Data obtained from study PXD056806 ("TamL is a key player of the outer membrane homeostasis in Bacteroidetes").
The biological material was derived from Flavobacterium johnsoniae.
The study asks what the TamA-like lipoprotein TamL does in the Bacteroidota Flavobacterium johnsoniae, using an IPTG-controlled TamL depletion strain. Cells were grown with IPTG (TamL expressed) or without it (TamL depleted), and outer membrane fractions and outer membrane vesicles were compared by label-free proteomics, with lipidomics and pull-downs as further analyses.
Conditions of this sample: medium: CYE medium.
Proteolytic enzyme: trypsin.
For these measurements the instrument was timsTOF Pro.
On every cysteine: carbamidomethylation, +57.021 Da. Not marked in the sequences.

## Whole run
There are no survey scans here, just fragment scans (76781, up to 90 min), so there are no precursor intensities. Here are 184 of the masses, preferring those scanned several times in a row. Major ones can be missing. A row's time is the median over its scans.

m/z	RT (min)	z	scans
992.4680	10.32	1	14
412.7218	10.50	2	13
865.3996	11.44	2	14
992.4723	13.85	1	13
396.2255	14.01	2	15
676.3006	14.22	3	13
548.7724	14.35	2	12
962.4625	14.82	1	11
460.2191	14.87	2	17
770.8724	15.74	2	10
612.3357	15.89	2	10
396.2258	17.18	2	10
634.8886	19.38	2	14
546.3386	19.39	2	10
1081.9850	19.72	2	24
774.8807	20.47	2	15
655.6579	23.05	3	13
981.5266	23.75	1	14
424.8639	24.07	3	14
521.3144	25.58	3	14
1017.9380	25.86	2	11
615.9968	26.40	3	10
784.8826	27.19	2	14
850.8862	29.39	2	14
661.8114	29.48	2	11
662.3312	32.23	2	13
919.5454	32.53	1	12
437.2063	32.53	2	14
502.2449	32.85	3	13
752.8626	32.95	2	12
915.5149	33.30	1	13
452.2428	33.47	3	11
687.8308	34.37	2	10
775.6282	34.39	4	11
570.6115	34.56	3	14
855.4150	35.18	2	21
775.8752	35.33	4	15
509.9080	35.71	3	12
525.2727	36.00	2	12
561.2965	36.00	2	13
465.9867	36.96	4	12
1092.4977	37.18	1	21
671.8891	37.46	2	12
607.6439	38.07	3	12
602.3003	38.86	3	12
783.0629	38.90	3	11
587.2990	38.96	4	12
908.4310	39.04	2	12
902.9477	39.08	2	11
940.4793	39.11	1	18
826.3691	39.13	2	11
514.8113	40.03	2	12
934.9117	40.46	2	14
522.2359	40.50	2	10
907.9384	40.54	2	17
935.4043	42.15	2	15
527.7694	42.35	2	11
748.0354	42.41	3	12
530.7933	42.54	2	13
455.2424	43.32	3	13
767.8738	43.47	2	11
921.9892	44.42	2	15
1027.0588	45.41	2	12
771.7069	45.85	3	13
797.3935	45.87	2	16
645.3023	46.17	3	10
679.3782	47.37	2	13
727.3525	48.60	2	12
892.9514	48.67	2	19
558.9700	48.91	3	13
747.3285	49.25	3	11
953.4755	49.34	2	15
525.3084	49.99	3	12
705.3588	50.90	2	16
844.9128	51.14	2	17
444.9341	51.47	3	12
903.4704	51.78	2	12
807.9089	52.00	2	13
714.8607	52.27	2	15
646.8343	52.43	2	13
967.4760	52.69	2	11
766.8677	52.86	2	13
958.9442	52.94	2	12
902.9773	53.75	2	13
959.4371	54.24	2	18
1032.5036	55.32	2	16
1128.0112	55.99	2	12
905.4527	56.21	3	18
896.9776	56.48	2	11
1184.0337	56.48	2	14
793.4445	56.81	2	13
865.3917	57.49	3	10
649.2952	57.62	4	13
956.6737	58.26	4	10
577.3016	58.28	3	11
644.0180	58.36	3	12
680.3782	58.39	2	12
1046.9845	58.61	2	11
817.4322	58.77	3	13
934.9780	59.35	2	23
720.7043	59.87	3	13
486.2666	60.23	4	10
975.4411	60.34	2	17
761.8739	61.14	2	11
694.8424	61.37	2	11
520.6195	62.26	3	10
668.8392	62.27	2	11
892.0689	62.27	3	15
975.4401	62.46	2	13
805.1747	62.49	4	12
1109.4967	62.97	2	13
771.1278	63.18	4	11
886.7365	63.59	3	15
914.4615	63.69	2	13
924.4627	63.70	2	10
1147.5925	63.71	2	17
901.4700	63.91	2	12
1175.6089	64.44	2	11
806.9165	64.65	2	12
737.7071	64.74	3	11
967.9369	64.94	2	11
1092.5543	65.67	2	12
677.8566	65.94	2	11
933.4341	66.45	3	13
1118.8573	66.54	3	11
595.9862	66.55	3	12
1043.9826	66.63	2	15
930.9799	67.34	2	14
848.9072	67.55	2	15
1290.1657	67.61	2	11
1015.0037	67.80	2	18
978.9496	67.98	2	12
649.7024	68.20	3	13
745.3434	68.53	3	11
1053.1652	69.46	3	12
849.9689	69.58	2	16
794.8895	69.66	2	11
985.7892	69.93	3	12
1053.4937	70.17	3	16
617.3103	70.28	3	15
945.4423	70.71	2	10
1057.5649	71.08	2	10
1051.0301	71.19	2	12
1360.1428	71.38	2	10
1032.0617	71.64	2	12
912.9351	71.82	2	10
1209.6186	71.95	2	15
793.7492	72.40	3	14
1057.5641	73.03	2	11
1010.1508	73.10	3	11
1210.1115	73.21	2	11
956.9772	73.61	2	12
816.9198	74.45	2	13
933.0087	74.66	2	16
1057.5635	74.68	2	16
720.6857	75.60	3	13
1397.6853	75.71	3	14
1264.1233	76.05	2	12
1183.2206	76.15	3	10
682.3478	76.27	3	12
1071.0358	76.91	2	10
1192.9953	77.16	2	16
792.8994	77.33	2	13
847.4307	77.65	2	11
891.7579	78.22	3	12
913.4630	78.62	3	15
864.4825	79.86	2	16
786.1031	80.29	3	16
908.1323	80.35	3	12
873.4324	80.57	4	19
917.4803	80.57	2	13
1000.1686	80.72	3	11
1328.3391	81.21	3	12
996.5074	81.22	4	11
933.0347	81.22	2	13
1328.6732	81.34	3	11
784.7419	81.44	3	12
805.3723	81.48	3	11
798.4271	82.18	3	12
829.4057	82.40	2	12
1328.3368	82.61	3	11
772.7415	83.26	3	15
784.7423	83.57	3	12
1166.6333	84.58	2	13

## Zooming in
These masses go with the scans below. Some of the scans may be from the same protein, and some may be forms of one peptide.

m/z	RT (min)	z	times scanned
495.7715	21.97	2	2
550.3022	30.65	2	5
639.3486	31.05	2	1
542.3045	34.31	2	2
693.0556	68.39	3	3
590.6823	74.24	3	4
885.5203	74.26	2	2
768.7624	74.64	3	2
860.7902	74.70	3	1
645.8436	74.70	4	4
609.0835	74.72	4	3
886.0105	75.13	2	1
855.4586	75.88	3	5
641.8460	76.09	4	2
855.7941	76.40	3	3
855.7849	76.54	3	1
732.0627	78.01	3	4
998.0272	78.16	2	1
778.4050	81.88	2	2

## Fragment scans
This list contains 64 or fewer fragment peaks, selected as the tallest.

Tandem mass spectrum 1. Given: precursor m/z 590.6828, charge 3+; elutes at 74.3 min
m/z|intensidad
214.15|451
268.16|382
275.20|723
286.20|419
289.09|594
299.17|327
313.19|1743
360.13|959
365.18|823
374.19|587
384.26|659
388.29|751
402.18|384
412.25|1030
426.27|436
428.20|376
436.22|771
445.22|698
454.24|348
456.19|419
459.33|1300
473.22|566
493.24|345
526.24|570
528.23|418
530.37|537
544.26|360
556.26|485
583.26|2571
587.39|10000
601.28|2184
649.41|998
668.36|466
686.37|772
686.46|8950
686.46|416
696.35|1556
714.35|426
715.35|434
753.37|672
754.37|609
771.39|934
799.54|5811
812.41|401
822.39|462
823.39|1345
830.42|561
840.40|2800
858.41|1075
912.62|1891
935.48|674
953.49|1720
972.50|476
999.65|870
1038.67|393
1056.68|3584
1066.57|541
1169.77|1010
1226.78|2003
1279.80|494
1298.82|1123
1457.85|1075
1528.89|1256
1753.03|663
Fragment assignments: 275.20 (y2 +KK) | 388.29 (y3 +L) | 459.33 (y4 +A) | 530.37 (y5 +A) | 587.39 (y6 +G) | 686.46 (y7 +V) | 799.54 (y8 +L) | 912.62 (y9 +L) | 999.65 (y10 +S) | 1056.68 (y11 +G) | 1169.77 (y12 +I) | 1226.78 (y13 +G) | 649.41 (y14++ +A) | 1457.85 (y15 +C) | 1528.89 (y16 +A) | 313.19 (b3 +QLA) | 473.22 (b4 +C) | 544.26 (b5 +A) | 601.28 (b6 +G) | 714.35 (b7 +I) | 771.39 (b8 +G) | 858.41 (b9 +S) | 1038.67 (y11-H2O) | 456.19 (b4-NH3) | 526.24 (b5-H2O) | 696.35 (b7-H2O) | 753.37 (b8-H2O) | 840.40 (b9-H2O) | 953.49 (b10-H2O) | 1066.57 (b11-H2O) | 214.15 (a2) | 445.22 (a4) | 686.37 (a7) | 830.42 (a9) | 289.09 (internal-CAG) | 299.17 (internal-AGIG) | 360.13 (internal-ACAG) | 384.26 (internal-AALK) | 402.18 (internal-CAGI)
Sequence: QLACAGIGSLLVGAALKK
Estimated probability: 0.99
Source protein: PrgI family protein (SAMN05444388_11241, A0A1M5TU18)

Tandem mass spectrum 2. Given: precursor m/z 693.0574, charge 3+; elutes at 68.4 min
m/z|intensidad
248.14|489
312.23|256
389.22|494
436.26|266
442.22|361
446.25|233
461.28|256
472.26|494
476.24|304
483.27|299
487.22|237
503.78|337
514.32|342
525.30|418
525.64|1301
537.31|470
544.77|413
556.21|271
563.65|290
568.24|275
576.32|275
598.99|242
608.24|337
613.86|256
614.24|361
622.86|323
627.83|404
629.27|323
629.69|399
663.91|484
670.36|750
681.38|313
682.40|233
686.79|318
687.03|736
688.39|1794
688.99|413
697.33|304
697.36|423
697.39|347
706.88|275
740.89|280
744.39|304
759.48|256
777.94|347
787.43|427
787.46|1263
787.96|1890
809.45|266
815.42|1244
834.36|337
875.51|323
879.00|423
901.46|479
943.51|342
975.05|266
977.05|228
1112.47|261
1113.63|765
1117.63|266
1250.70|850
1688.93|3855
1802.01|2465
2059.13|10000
Fragment assignments: 476.24 (y4) | 815.42 (y7 +PIE) | 943.51 (y8 +K) | 472.26 (y8++) | 1113.63 (y10 +GI) | 1250.70 (y11 +H) | 682.40 (y12++ +L) | 787.46 (y14++ +PL) | 1688.93 (y15 +D) | 563.65 (y15+++) | 1802.01 (y16 +I) | 975.05 (y17++ +F) | 389.22 (b3 +QFI) | 487.22 (b4-NH3) | 697.36 (b6-NH3) | 809.45 (b7-H2O) | 622.86 (b11-H2O++) | 248.14 (a2) | 436.26 (internal-HGIK) | 461.28 (internal-PLLH) | 787.96 (y14++ 13C)
Sequence: QFIDPLLHGIKPIENNTK
Estimated probability: 0.99
Source protein: PrgI family protein (SAMN05444388_11241, A0A1M5TU18)

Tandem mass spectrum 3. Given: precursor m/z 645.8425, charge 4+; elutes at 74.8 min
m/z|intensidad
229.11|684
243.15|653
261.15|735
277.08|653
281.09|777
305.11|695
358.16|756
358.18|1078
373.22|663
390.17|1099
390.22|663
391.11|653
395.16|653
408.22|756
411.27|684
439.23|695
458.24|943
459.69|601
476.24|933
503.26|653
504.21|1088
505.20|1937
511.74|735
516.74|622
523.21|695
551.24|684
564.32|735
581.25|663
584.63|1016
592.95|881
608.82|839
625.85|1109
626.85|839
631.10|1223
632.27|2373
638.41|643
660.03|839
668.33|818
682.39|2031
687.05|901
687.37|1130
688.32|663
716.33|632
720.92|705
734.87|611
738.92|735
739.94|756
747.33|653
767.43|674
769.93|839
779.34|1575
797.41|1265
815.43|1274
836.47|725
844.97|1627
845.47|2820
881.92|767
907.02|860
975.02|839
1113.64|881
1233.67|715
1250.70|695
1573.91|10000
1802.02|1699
Against scan 2, this peptide measures about 503.19 Da heavier. Shared peaks include that scan's y4, y7, y10, y11, y12++ and y16.
Fragment assignments: 476.24 (y4) | 815.43 (y7 +PIE) | 408.22 (y7++) | 1113.64 (y10 +GIK) | 1250.70 (y11 +H) | 625.85 (y11++) | 682.39 (y12++ +L) | 738.92 (y13++ +L) | 1573.91 (y14 +P) | 844.97 (y15++ +D) | 1802.02 (y16 +I) | 504.21 (b4) | 632.27 (b5 +Q) | 779.34 (b6 +F) | 458.24 (y4-H2O) | 797.41 (y7-H2O) | 1233.67 (y11-NH3) | 836.47 (y15-NH3++) | 503.26 (internal-NLQF) | 845.47 (y15++ 13C)
Sequence: M(+15.99)ENLQFIDPLLHGIKPIENNTK
Estimated probability: 0.99
Source protein: PrgI family protein (SAMN05444388_11241, A0A1M5TU18)

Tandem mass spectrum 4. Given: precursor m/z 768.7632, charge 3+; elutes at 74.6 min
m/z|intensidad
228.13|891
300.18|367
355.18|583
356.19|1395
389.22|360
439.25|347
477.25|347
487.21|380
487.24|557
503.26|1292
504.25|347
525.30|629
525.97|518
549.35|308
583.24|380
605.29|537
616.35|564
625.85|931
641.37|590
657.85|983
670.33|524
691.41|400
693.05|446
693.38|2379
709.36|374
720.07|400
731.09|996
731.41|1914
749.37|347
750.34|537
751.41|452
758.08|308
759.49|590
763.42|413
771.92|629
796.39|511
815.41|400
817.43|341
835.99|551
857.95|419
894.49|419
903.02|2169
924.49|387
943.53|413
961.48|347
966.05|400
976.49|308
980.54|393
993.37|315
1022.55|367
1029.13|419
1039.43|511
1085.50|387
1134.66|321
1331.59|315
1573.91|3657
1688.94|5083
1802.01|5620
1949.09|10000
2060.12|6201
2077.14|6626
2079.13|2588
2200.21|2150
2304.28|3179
Relative to scan 2, this peptide measures about 227.12 Da heavier. The peaks in common include scan 2's y15 and y16. Moved by the same mass: scan 2's b3 to 616.35 (b5 here).
Fragment assignments: 605.29 (y5) | 943.53 (y8 +KPI) | 625.85 (y11++ +HGI) | 1573.91 (y14 +PLL) | 1688.94 (y15 +D) | 1802.01 (y16 +I) | 1949.09 (y17 +F) | 2077.14 (y18 +Q) | 693.05 (y18+++) | 228.13 (b2 +NL) | 356.19 (b3 +Q) | 503.26 (b4 +F) | 616.35 (b5 +I) | 966.05 (y17-H2O++) | 2060.12 (y18-NH3) | 924.49 (b8-NH3) | 2304.28 (precursor) | 389.22 (internal-LQF) | 439.25 (internal-IDPL) | 504.25 (internal-QFID)
Sequence: NLQFIDPLLHGIKPIENNTK
Estimated probability: 0.90
Source protein: PrgI family protein (SAMN05444388_11241, A0A1M5TU18)

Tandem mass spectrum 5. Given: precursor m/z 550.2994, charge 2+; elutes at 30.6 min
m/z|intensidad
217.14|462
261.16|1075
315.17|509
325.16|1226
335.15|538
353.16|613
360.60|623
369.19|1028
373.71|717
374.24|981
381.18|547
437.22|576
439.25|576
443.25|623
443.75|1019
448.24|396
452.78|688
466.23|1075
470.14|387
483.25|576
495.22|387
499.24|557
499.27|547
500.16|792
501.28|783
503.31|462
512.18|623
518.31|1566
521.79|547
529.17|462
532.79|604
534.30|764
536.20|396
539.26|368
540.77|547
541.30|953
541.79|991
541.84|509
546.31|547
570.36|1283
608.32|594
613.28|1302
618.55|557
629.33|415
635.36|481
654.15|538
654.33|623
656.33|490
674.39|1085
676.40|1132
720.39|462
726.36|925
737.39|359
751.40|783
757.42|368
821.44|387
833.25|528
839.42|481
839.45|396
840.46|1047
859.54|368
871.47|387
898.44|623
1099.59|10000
Fragment assignments: 261.16 (y2 +NK) | 374.24 (y3 +L) | 521.79 (y9++) | 353.16 (b4) | 466.23 (b5 +I) | 613.28 (b6 +M(+15.99)) | 726.36 (b7 +I) | 839.45 (b8 +L) | 570.36 (y5-CH4SO) | 335.15 (b4-H2O) | 448.24 (b5-H2O) | 821.44 (b8-H2O) | 325.16 (a4) | 541.30 (precursor-H2O++) | 541.79 (precursor-NH3++) | 1099.59 (precursor)
Sequence: GGTHIM(+15.99)ILNK
Estimated probability: 0.99
Source protein: Pimeloyl-ACP methyl ester carboxylesterase (SAMN05444388_10383, A0A1M7DX26)

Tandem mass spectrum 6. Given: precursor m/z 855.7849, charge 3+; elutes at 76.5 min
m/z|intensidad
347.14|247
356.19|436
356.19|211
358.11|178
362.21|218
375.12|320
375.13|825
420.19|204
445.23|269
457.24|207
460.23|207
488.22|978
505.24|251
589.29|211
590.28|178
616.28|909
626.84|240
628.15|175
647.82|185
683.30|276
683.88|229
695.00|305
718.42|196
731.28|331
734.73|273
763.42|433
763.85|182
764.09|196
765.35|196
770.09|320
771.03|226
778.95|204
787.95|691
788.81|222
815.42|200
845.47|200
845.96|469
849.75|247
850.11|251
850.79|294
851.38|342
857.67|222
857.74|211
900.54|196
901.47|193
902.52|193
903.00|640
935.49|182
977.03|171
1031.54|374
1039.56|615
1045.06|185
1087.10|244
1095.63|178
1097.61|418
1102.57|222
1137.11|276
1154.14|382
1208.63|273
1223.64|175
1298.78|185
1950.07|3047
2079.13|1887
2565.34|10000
Fragment assignments: 362.21 (y3 +NTK) | 787.95 (y14++) | 845.47 (y15++ +D) | 1950.07 (y17 +FI) | 1039.56 (y18++ +Q) | 375.13 (b3 +MEN) | 488.22 (b4 +L) | 616.28 (b5 +Q) | 1045.06 (b18++) | 1102.57 (b19++ +N(+0.98)) | 778.95 (y14-H2O++) | 1087.10 (y19-H2O++) | 1208.63 (y21-H2O++) | 358.11 (b3-NH3) | 347.14 (a3) | 850.11 (precursor-NH3+++) | 2565.34 (precursor) | 356.19 (internal-NLQ)
Sequence: MENLQFIDPLLHGIKPIEN(+0.98)NTK
Estimated probability: 0.50
Source protein: PrgI family protein (SAMN05444388_11241, A0A1M5TU18), if the peptide is right

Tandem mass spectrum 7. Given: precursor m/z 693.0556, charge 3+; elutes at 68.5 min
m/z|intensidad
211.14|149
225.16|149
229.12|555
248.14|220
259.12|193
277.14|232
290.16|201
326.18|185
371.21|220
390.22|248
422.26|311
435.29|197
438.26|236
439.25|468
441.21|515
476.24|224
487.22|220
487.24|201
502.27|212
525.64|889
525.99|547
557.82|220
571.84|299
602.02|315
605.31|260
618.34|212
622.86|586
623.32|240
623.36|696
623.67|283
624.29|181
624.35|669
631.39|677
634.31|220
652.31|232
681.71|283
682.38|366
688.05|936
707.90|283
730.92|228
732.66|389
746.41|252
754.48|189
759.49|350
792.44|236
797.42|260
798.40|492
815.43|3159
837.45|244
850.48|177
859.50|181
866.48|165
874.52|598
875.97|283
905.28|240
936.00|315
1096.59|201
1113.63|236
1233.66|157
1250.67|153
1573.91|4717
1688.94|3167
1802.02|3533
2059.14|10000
The same precursor as scan 2 and at about the same time. Shared peaks include that scan's y4, y7, y10, y15 and y16.
Fragment assignments: 476.24 (y4) | 815.43 (y7 +PIE) | 1113.63 (y10 +GIK) | 1573.91 (y14) | 1688.94 (y15 +D) | 1802.02 (y16 +I) | 797.42 (y7-H2O) | 798.40 (y7-NH3) | 1233.66 (y11-NH3) | 371.21 (b3-H2O) | 487.22 (b4-NH3) | 502.27 (b9-H2O++) | 622.86 (b11-H2O++) | 248.14 (a2) | 229.12 (internal-ID) | 631.39 (internal-PLLHGI) | 623.36 (b11-H2O++ 13C)
Sequence: QFIDPLLHGIKPIENNTK
Estimated probability: 0.90
Source protein: PrgI family protein (SAMN05444388_11241, A0A1M5TU18)

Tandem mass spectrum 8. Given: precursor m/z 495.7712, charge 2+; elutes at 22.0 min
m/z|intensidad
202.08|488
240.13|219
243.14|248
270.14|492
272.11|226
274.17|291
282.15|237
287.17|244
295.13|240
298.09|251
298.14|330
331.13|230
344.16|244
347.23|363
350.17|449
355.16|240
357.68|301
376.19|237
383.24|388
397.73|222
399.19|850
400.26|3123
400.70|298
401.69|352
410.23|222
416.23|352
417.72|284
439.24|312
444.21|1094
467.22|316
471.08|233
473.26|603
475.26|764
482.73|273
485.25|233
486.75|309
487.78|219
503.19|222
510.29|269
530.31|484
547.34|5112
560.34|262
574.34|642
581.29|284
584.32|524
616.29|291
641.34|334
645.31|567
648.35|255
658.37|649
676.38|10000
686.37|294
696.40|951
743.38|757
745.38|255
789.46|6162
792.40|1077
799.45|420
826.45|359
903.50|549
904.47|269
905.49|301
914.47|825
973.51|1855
Fragment assignments: 400.26 (y3 +PKR) | 547.34 (y4 +F) | 274.17 (y4++) | 676.38 (y5 +E) | 789.46 (y6 +I) | 903.50 (y7 +N) | 202.08 (b2 +SN) | 444.21 (b4 +IE) | 383.24 (y3-NH3) | 530.31 (y4-NH3) | 658.37 (y5-H2O) | 298.14 (b3-NH3) | 287.17 (a3) | 243.14 (internal-IE)
Sequence: SNIEFPKR
Estimated probability: 0.99
Source protein: Pimeloyl-ACP methyl ester carboxylesterase (SAMN05444388_10383, A0A1M7DX26)

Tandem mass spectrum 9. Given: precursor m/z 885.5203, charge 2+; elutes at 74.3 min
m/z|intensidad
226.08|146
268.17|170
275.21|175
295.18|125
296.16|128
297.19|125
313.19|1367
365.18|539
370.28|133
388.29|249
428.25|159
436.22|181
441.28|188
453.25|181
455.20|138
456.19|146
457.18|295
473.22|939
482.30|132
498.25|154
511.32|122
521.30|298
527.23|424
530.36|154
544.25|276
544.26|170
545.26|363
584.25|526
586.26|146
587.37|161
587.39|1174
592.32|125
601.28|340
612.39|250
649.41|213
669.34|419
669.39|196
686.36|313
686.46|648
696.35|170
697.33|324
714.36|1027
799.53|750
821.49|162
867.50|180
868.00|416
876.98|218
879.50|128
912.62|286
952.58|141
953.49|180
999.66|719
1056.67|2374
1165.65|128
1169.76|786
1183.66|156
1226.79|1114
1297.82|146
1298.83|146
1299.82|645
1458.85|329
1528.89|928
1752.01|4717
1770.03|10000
Same neutral mass as scan 1, at another charge and at about the same time. The peaks in common include scan 1's y8, y9, y10, y11, y12, y13, y14++ and y16.
Fragment assignments: 275.21 (y2 +KK) | 388.29 (y3 +L) | 530.36 (y5 +AA) | 587.39 (y6 +G) | 686.46 (y7 +V) | 799.53 (y8 +L) | 912.62 (y9 +L) | 999.66 (y10 +S) | 1056.67 (y11 +G) | 1169.76 (y12 +I) | 1226.79 (y13 +G) | 1297.82 (y14 +A) | 649.41 (y14++) | 1528.89 (y16 +AC) | 821.49 (y17++ +L) | 313.19 (b3 +QLA) | 473.22 (b4 +C) | 544.26 (b5 +A) | 601.28 (b6 +G) | 714.36 (b7 +I) | 1183.66 (b12) | 295.18 (b3-H2O) | 296.16 (b3-NH3) | 455.20 (b4-H2O) | 456.19 (b4-NH3) | 527.23 (b5-NH3) | 584.25 (b6-NH3) | 696.35 (b7-H2O) | 697.33 (b7-NH3) | 953.49 (b10-H2O) | 1165.65 (b12-H2O) | 686.36 (a7) | 1770.03 (precursor) | 1298.83 (y14 13C)
Sequence: QLACAGIGSLLVGAALKK
Estimated probability: 0.99
Source protein: PrgI family protein (SAMN05444388_11241, A0A1M5TU18)

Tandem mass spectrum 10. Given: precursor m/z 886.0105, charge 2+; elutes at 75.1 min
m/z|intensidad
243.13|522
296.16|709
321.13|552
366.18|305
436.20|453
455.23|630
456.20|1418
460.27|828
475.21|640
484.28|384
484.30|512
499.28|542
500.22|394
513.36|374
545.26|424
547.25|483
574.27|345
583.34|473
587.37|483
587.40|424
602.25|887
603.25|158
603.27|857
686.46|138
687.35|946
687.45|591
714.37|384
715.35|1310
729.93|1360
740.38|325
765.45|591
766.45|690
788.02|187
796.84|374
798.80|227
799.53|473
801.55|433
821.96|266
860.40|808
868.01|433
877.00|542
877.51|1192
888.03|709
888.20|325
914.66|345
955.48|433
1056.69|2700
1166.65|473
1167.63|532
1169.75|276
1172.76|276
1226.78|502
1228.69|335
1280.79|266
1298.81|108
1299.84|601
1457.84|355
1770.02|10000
Against scan 1, the neutral mass is about 0.98 Da heavier. Shared peaks include that scan's y6, y7, y8, y11, y12, y13 and y15. Shifted by that mass: that scan's b6 to 602.25, b7 to 715.35.
Fragment assignments: 587.40 (y6) | 686.46 (y7 +V) | 799.53 (y8 +L) | 1056.69 (y11 +GSL) | 1169.75 (y12 +I) | 1226.78 (y13 +G) | 1457.84 (y15 +CA) | 243.13 (b2 +Q(+0.98)L) | 602.25 (b6) | 715.35 (b7 +I) | 1280.79 (y14-NH3) | 296.16 (b3-H2O) | 456.20 (b4-H2O) | 687.35 (a7) | 877.00 (precursor-H2O++) | 877.51 (precursor-NH3++)
Sequence: Q(+0.98)LACAGIGSLLVGAALKK
Estimated probability: 0.90
Source protein: PrgI family protein (SAMN05444388_11241, A0A1M5TU18)

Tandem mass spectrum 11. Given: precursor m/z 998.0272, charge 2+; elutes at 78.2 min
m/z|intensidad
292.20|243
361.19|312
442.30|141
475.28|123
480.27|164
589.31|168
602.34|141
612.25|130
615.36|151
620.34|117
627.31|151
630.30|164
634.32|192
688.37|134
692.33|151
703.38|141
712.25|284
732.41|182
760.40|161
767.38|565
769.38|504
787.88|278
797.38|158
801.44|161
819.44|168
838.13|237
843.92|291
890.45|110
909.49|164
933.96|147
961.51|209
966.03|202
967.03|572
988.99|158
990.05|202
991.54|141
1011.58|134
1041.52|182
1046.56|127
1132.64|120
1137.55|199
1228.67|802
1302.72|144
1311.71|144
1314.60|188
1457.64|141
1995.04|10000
Fragment assignments: 732.41 (y6) | 819.44 (y7 +S) | 961.51 (y9 +AA) | 1228.67 (y12 +PGL) | 688.37 (y13++ +M(+15.99)) | 620.34 (b5) | 767.38 (b6 +M(+15.99)) | 801.44 (y7-H2O) | 1311.71 (y13-CH4SO) | 292.20 (b3-H2O) | 602.34 (b5-H2O) | 703.38 (b6-CH4SO) | 966.03 (precursor-CH4SO++) | 1995.04 (precursor)
Sequence: IPVYFM(+15.99)PGLAASPAIFER
Estimated probability: 0.90
Source protein: Pimeloyl-ACP methyl ester carboxylesterase (SAMN05444388_10383, A0A1M7DX26)

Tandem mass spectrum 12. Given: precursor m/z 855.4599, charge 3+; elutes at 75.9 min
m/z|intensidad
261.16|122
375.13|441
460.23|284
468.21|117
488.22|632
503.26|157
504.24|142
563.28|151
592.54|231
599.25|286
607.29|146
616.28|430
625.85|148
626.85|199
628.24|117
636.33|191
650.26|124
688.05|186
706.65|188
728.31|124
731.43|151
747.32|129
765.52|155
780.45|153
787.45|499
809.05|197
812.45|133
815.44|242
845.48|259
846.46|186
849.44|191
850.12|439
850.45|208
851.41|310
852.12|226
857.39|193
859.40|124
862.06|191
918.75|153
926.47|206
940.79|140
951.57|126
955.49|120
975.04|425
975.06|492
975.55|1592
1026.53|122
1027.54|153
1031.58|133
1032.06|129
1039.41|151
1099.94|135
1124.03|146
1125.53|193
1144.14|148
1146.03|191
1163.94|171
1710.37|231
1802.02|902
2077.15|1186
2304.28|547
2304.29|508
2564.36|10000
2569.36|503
Relative to scan 3, the neutral mass is about 15.98 Da lighter. Recurring here: scan 3's y7, y11++ and y16. Shifted by that mass: scan 3's b5 to 616.28.
Fragment assignments: 815.44 (y7) | 625.85 (y11++) | 1802.02 (y16) | 2077.15 (y18 +QF) | 2304.28 (y20 +NL) | 375.13 (b3 +MEN) | 488.22 (b4 +L) | 616.28 (b5 +Q) | 1144.14 (y20-NH3++) | 599.25 (b5-NH3) | 859.40 (b7-NH3) | 2564.36 (precursor) | 503.26 (internal-NLQF)
Sequence: MENLQFIDPLLHGIKPIENNTK
Estimated probability: 0.90
Source protein: PrgI family protein (SAMN05444388_11241, A0A1M5TU18)

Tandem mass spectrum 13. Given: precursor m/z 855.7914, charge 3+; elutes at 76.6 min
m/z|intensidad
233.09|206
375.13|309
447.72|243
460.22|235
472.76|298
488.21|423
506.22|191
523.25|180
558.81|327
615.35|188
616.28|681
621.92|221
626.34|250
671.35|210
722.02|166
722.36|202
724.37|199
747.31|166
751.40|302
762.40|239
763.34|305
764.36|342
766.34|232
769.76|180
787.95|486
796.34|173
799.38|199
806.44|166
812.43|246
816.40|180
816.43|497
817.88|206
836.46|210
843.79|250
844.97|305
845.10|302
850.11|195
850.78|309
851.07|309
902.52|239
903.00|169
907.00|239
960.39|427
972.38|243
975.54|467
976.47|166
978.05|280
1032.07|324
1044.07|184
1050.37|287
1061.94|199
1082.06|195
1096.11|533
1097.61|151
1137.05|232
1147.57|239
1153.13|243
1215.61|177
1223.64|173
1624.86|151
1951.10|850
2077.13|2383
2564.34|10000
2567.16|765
Fragment assignments: 816.40 (y7) | 472.76 (y8++ +K) | 626.34 (y11++ +HGI) | 787.95 (y14++ +PLL) | 975.54 (y17++ +FID) | 1096.11 (y19++ +LQ) | 1153.13 (y20++ +N) | 375.13 (b3 +MEN) | 488.21 (b4 +L) | 616.28 (b5 +Q) | 763.34 (b6 +F) | 799.38 (y7-NH3) | 836.46 (y15-H2O++) | 233.09 (a2) | 850.11 (precursor-NH3+++)
Sequence: MENLQFIDPLLHGIKPIEN(+0.98)NTK
Estimated probability: 0.45
Alternatives: MENLQFIDPLLHGIKPIENN(+0.98)TK - 0.40
The site of the modification is ambiguous.
Source protein: PrgI family protein (SAMN05444388_11241, A0A1M5TU18)

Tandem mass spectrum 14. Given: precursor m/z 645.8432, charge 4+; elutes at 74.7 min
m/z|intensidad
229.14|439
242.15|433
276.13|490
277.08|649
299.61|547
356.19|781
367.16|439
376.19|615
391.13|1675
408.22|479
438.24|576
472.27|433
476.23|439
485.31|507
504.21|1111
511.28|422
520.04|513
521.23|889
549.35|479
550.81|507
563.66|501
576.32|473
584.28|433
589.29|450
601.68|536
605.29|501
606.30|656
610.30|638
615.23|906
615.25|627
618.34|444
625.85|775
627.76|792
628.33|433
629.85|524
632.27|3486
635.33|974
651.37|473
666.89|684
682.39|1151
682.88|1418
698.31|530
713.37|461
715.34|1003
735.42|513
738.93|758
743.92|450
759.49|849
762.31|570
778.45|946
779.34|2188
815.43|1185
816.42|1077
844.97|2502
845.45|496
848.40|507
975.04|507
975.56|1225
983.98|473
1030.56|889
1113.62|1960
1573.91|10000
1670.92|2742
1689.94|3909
Same precursor as scan 3 and at about the same time. The peaks in common include scan 3's y7, y7++, y10, y11++, y12++, y13++, y14 and y15++.
Fragment assignments: 605.29 (y5) | 815.43 (y7 +PI) | 408.22 (y7++) | 472.27 (y8++ +K) | 1113.62 (y10 +GI) | 625.85 (y11++ +H) | 682.39 (y12++ +L) | 738.93 (y13++ +L) | 1573.91 (y14 +P) | 844.97 (y15++ +D) | 563.66 (y15+++) | 975.04 (y17++ +FI) | 277.08 (b2 +M(+15.99)E) | 391.13 (b3 +N) | 504.21 (b4 +L) | 632.27 (b5 +Q) | 779.34 (b6 +F) | 778.45 (y14-H2O++) | 1670.92 (y15-H2O) | 1030.56 (y18-NH3++) | 615.25 (b5-NH3) | 715.34 (b6-CH4SO) | 762.31 (b6-NH3) | 629.85 (precursor-CH4SO++++) | 242.15 (internal-LQ) | 356.19 (internal-NLQ) | 376.19 (internal-FID)
Sequence: M(+15.99)ENLQFIDPLLHGIKPIENNTK
Estimated probability: 0.99
Source protein: PrgI family protein (SAMN05444388_11241, A0A1M5TU18)

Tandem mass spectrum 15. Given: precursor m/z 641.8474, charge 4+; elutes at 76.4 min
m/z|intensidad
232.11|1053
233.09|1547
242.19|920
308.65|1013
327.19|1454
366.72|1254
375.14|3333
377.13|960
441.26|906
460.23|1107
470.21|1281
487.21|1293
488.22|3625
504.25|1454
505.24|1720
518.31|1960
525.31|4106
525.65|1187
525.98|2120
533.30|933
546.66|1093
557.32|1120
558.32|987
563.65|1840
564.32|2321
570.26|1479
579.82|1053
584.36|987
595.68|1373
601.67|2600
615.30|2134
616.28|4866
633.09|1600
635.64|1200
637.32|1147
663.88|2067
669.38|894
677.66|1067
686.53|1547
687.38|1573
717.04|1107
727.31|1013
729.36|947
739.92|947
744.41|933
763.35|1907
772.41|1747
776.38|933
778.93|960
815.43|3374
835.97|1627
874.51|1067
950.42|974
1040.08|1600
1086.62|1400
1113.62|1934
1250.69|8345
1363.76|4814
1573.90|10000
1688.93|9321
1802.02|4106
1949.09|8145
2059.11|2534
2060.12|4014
Same neutral mass as scan 12, in a different charge state. The peaks in common include scan 12's b3, b4, b5, y7 and y16.
Fragment assignments: 815.43 (y7) | 1113.62 (y10 +GIK) | 557.32 (y10++) | 1250.69 (y11 +H) | 1363.76 (y12 +L) | 1573.90 (y14 +PL) | 525.31 (y14+++) | 1688.93 (y15 +D) | 563.65 (y15+++) | 1802.02 (y16 +I) | 1949.09 (y17 +F) | 375.14 (b3 +MEN) | 488.22 (b4 +L) | 616.28 (b5 +Q) | 763.35 (b6 +F) | 778.93 (y14-NH3++) | 835.97 (y15-H2O++) | 2059.11 (y18-H2O) | 2060.12 (y18-NH3) | 1086.62 (y19-H2O++) | 470.21 (b4-H2O) | 233.09 (a2) | 242.19 (internal-IK) | 518.31 (internal-PLLHG)
Sequence: MENLQFIDPLLHGIKPIENNTK
Estimated probability: 0.90
Source protein: PrgI family protein (SAMN05444388_11241, A0A1M5TU18)

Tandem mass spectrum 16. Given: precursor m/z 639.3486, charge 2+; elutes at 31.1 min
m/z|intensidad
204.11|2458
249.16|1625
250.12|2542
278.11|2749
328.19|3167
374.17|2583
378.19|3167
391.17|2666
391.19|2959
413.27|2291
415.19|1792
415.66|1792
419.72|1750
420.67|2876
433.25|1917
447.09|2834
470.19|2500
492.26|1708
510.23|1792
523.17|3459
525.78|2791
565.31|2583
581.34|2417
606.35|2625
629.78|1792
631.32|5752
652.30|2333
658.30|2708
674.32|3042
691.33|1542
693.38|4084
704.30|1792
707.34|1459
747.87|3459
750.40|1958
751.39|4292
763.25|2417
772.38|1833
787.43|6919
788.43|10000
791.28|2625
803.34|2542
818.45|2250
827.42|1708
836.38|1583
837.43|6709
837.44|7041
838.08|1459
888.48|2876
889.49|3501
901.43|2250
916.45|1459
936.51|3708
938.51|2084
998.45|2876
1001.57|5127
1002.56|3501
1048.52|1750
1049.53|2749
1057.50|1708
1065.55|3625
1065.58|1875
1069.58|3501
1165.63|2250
Fragment assignments: 606.35 (y6) | 693.38 (y7 +S) | 750.40 (y8 +G) | 837.43 (y9 +S) | 936.51 (y10 +V) | 1065.55 (y11 +E) | 1048.52 (y11-NH3)
Sequence: LVEVSGSSSSVVK
Estimated probability: 0.90
Source protein: Replication restart protein PriA (priA, A0A1M5M929)

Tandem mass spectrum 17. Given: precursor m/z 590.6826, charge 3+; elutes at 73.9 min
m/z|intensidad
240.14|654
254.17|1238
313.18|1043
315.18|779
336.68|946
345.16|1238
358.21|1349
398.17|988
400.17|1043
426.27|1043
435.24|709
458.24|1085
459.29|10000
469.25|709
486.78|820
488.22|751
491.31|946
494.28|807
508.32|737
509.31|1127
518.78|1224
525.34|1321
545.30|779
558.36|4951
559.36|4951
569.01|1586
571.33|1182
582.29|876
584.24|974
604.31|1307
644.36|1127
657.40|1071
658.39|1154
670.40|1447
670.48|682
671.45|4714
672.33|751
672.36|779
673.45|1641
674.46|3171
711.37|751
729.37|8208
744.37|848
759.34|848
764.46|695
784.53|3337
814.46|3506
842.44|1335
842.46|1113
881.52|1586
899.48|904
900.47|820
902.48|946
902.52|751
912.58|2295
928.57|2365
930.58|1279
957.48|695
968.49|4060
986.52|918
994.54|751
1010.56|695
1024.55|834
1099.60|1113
Fragment assignments: 459.29 (y5) | 558.36 (y6 +V) | 671.45 (y7 +L) | 784.53 (y8 +L) | 928.57 (y10 +GS) | 672.36 (b6) | 336.68 (b6++) | 729.37 (b7 +G) | 842.46 (b8 +I) | 899.48 (b9 +G) | 986.52 (b10 +S) | 1099.60 (b11 +L) | 240.14 (b2-NH3) | 711.37 (b7-H2O) | 968.49 (b10-H2O) | 814.46 (a8) | 345.16 (internal-LAC)
Sequence: KQLACAGIGSLLVGAALK
Estimated probability: 0.90
Source protein: PrgI family protein (SAMN05444388_11241, A0A1M5TU18)

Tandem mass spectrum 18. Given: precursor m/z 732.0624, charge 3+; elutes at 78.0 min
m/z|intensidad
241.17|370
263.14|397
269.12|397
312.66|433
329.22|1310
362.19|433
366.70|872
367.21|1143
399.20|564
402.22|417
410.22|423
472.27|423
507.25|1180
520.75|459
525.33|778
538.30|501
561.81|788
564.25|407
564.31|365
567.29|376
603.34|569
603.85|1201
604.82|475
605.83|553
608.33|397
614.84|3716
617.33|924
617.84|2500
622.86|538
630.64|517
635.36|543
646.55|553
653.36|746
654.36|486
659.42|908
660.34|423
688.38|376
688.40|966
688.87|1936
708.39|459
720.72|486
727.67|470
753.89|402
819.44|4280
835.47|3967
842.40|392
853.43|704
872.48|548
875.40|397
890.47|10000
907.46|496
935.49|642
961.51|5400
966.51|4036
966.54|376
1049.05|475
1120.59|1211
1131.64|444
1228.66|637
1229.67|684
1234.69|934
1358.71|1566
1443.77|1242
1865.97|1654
Compared with scan 11, the neutral mass is about 199.13 Da heavier. The peaks in common include scan 11's y7, y9 and y12. Shifted by that mass: that scan's b6 to 966.51 (b8 here).
Fragment assignments: 564.31 (y4) | 635.36 (y5 +A) | 819.44 (y7 +SP) | 410.22 (y7++) | 890.47 (y8 +A) | 961.51 (y9 +A) | 1228.66 (y12 +PGL) | 614.84 (y12++) | 753.89 (y14++ +FM) | 1865.97 (y17 +PVY) | 329.22 (b3 +SKI) | 525.33 (b5 +PV) | 688.40 (b6 +Y) | 835.47 (b7 +F) | 966.51 (b8 +M) | 1120.59 (b10 +PG) | 617.33 (b11++ +L) | 688.38 (b13++ +AA) | 872.48 (b17++) | 605.83 (y12-H2O++) | 608.33 (b11-H2O++) | 1358.71 (b13-NH3) | 263.14 (internal-VY) | 399.20 (internal-MPGL) | 1229.67 (y12 13C)
Sequence: SKIPVYFMPGLAASPAIFER
Estimated probability: 0.99
Source protein: Pimeloyl-ACP methyl ester carboxylesterase (SAMN05444388_10383, A0A1M7DX26)

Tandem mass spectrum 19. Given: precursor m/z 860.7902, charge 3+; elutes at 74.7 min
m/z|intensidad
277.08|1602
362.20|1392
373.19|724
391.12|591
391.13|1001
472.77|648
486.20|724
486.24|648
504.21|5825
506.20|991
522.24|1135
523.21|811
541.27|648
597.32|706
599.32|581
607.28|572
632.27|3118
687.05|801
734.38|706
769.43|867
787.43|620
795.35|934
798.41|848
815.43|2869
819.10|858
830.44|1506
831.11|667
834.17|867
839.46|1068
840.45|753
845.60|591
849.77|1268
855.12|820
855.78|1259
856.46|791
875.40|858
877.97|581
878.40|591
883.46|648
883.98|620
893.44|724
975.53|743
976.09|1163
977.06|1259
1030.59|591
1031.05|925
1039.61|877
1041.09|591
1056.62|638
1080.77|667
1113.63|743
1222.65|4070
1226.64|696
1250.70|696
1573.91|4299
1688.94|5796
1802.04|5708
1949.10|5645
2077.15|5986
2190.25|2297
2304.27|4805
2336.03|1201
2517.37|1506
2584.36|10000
The same neutral mass as scan 14, at another charge and at about the same time. Recurring here: that scan's b2, b3, b4, b5, y7, y10 and y14.
Fragment assignments: 362.20 (y3 +NTK) | 815.43 (y7) | 1056.62 (y9 +IK) | 1113.63 (y10 +G) | 1250.70 (y11 +H) | 1573.91 (y14 +PLL) | 1688.94 (y15 +D) | 1802.04 (y16 +I) | 1949.10 (y17 +F) | 2077.15 (y18 +Q) | 2190.25 (y19 +L) | 2304.27 (y20 +N) | 277.08 (b2 +M(+15.99)E) | 391.13 (b3 +N) | 504.21 (b4 +L) | 632.27 (b5 +Q) | 734.38 (b12++) | 883.46 (b15++ +GIK) | 798.41 (y7-NH3) | 486.20 (b4-H2O) | 875.40 (b7-NH3) | 839.46 (precursor-CH4SO+++) | 855.12 (precursor-NH3+++)
Sequence: M(+15.99)ENLQFIDPLLHGIKPIENNTK
Estimated probability: 0.99
Source protein: PrgI family protein (SAMN05444388_11241, A0A1M5TU18)

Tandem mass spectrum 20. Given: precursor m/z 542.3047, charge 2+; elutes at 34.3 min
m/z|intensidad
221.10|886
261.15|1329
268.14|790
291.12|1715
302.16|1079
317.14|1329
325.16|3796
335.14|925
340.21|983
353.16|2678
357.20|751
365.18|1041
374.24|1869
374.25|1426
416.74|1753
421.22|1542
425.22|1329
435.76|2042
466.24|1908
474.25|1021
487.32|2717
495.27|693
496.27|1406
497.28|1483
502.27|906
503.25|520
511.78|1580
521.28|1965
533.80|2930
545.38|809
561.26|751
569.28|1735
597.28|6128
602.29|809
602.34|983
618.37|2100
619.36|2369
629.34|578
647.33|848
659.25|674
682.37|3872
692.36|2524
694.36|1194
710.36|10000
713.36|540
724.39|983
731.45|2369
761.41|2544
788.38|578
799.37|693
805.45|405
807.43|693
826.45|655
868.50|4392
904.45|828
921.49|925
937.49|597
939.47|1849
Relative to scan 5, the neutral mass is about 15.99 Da lighter. Recurring here: that scan's b4, b5, y2 and y3. Shifted by that mass: that scan's b6 to 597.28, b7 to 710.36.
Fragment assignments: 261.15 (y2 +NK) | 374.24 (y3 +L) | 487.32 (y4 +I) | 618.37 (y5 +M) | 731.45 (y6 +I) | 868.50 (y7 +H) | 353.16 (b4) | 466.24 (b5 +I) | 597.28 (b6 +M) | 710.36 (b7 +I) | 937.49 (b9 +LN) | 335.14 (b4-H2O) | 692.36 (b7-H2O) | 805.45 (b8-H2O) | 325.16 (a4) | 569.28 (a6) | 495.27 (internal-HIMI)
Sequence: GGTHIMILNK
Estimated probability: 0.99
Source protein: Pimeloyl-ACP methyl ester carboxylesterase (SAMN05444388_10383, A0A1M7DX26)

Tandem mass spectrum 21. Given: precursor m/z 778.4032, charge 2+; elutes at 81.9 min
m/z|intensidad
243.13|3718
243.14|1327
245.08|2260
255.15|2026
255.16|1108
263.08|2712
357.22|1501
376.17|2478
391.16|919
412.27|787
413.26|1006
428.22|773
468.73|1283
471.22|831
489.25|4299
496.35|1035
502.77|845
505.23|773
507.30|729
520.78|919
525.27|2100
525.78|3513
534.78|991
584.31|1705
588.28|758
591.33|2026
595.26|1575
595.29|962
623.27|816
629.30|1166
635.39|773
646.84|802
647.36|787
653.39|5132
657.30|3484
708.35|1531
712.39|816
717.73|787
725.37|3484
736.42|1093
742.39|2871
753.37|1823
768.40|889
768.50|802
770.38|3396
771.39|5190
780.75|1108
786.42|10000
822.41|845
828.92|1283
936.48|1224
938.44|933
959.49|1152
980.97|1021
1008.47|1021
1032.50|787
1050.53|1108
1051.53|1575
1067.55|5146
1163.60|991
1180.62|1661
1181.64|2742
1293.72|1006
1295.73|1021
Fragment assignments: 376.17 (y3 +LED) | 489.25 (y4 +I) | 786.42 (y7 +PSI) | 657.30 (b5) | 770.38 (b6 +L) | 1067.55 (b9 +PSI) | 1180.62 (b10 +I) | 1293.72 (b11 +L) | 245.08 (y2-H2O) | 1050.53 (b9-NH3) | 1163.60 (b10-NH3) | 629.30 (a5) | 742.39 (a6) | 471.22 (internal-LNEN) | 653.39 (internal-PSIILE)
Sequence: WLNENLPSIILED
Estimated probability: 0.90
Source protein: Pimeloyl-ACP methyl ester carboxylesterase (SAMN05444388_10383, A0A1M7DX26)

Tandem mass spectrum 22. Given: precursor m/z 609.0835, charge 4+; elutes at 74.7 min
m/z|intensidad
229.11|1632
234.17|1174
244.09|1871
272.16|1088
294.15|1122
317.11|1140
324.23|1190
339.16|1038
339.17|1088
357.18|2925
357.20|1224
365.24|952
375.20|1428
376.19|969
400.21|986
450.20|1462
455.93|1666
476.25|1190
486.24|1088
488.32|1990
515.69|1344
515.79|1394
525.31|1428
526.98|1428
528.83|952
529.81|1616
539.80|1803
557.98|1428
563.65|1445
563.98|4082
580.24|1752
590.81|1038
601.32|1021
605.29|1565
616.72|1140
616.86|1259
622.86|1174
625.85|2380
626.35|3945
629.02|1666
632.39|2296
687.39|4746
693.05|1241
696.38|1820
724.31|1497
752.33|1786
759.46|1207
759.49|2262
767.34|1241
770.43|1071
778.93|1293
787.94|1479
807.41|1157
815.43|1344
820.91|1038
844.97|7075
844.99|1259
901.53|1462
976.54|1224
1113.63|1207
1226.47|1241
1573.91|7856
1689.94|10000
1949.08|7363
Relative to scan 4, this peptide measures about 129.04 Da heavier. Shared peaks include that scan's y5, y11++, y14, y17 and y18+++. Moved by the same mass: that scan's b2 to 357.18 (b3 here).
Fragment assignments: 476.25 (y4) | 605.29 (y5 +E) | 815.43 (y7 +PI) | 1113.63 (y10 +GIK) | 625.85 (y11++ +H) | 1573.91 (y14 +PLL) | 525.31 (y14+++) | 844.97 (y15++ +D) | 563.65 (y15+++) | 1949.08 (y17 +FI) | 693.05 (y18+++ +Q) | 244.09 (b2 +EN) | 357.18 (b3 +L) | 294.15 (y5-H2O++) | 778.93 (y14-NH3++) | 339.17 (b3-H2O) | 324.23 (internal-PLL)
Sequence: ENLQFIDPLLHGIKPIENNTK
Estimated probability: 0.99
Source protein: PrgI family protein (SAMN05444388_11241, A0A1M5TU18)

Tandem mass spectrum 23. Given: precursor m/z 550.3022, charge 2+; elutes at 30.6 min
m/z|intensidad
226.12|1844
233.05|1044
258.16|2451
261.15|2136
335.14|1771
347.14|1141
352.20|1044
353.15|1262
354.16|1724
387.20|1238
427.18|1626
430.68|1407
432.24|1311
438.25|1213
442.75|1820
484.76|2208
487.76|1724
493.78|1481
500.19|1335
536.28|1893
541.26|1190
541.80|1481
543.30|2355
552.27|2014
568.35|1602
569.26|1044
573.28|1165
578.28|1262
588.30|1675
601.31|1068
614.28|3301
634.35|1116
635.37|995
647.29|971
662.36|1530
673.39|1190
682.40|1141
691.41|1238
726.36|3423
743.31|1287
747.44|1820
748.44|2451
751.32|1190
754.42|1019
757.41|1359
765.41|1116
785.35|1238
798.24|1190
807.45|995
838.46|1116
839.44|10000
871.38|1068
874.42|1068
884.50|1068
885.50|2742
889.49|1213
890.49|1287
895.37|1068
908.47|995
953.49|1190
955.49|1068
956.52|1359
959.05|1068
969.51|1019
Same precursor as scan 5 and at about the same time. The peaks in common include scan 5's b4, b7, b8 and y2.
Fragment assignments: 261.15 (y2 +NK) | 634.35 (y5 +M(+15.99)IL) | 747.44 (y6 +I) | 884.50 (y7 +H) | 442.75 (y7++) | 353.15 (b4) | 726.36 (b7 +IM(+15.99)I) | 839.44 (b8 +L) | 953.49 (b9 +N) | 484.76 (y8-NH3++) | 335.14 (b4-H2O)
Sequence: GGTHIM(+15.99)ILNK
Estimated probability: 0.99
Source protein: Pimeloyl-ACP methyl ester carboxylesterase (SAMN05444388_10383, A0A1M7DX26)

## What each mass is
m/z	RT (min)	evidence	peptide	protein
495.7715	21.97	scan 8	SNIEFPKR	Pimeloyl-ACP methyl ester carboxylesterase (A0A1M7DX26)
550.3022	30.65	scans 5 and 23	GGTHIM(+15.99)ILNK	Pimeloyl-ACP methyl ester carboxylesterase (A0A1M7DX26)
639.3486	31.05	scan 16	LVEVSGSSSSVVK	priA
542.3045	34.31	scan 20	GGTHIMILNK	Pimeloyl-ACP methyl ester carboxylesterase (A0A1M7DX26)
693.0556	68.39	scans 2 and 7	QFIDPLLHGIKPIENNTK	PrgI family protein (A0A1M5TU18)
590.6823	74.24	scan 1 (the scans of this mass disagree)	QLACAGIGSLLVGAALKK	PrgI family protein (A0A1M5TU18)
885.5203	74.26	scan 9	QLACAGIGSLLVGAALKK	PrgI family protein (A0A1M5TU18)
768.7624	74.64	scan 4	NLQFIDPLLHGIKPIENNTK	PrgI family protein (A0A1M5TU18)
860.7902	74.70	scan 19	M(+15.99)ENLQFIDPLLHGIKPIENNTK	PrgI family protein (A0A1M5TU18)
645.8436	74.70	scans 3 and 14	M(+15.99)ENLQFIDPLLHGIKPIENNTK	PrgI family protein (A0A1M5TU18)
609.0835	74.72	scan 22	ENLQFIDPLLHGIKPIENNTK	PrgI family protein (A0A1M5TU18)
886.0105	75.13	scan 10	Q(+0.98)LACAGIGSLLVGAALKK	PrgI family protein (A0A1M5TU18)
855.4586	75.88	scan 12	MENLQFIDPLLHGIKPIENNTK	PrgI family protein (A0A1M5TU18)
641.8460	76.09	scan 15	MENLQFIDPLLHGIKPIENNTK	PrgI family protein (A0A1M5TU18)
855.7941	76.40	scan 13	MENLQFIDPLLHGIKPIEN(+0.98)NTK (site uncertain)	PrgI family protein (A0A1M5TU18)
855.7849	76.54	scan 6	MENLQFIDPLLHGIKPIEN(+0.98)NTK (only a guess)	PrgI family protein (A0A1M5TU18), if the peptide is right
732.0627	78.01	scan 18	SKIPVYFMPGLAASPAIFER	Pimeloyl-ACP methyl ester carboxylesterase (A0A1M7DX26)
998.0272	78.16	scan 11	IPVYFM(+15.99)PGLAASPAIFER	Pimeloyl-ACP methyl ester carboxylesterase (A0A1M7DX26)
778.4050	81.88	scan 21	WLNENLPSIILED	Pimeloyl-ACP methyl ester carboxylesterase (A0A1M7DX26)

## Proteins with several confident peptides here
- Scans 1, 2, 3, 4, 7, 9, 10, 12, 13, 14, 15, 17, 19 and 22: 6 peptides of PrgI family protein (SAMN05444388_11241, A0A1M5TU18). These scans cover residues 1-22 and 27-45 of its 74 residues. Scan 6 may belong here too.
- Scans 5, 8, 11, 18, 20, 21 and 23: 5 peptides of Pimeloyl-ACP methyl ester carboxylesterase (SAMN05444388_10383, A0A1M7DX26). These scans cover residues 2-21, 93-100, 195-204 and 207-219 of its 219 residues.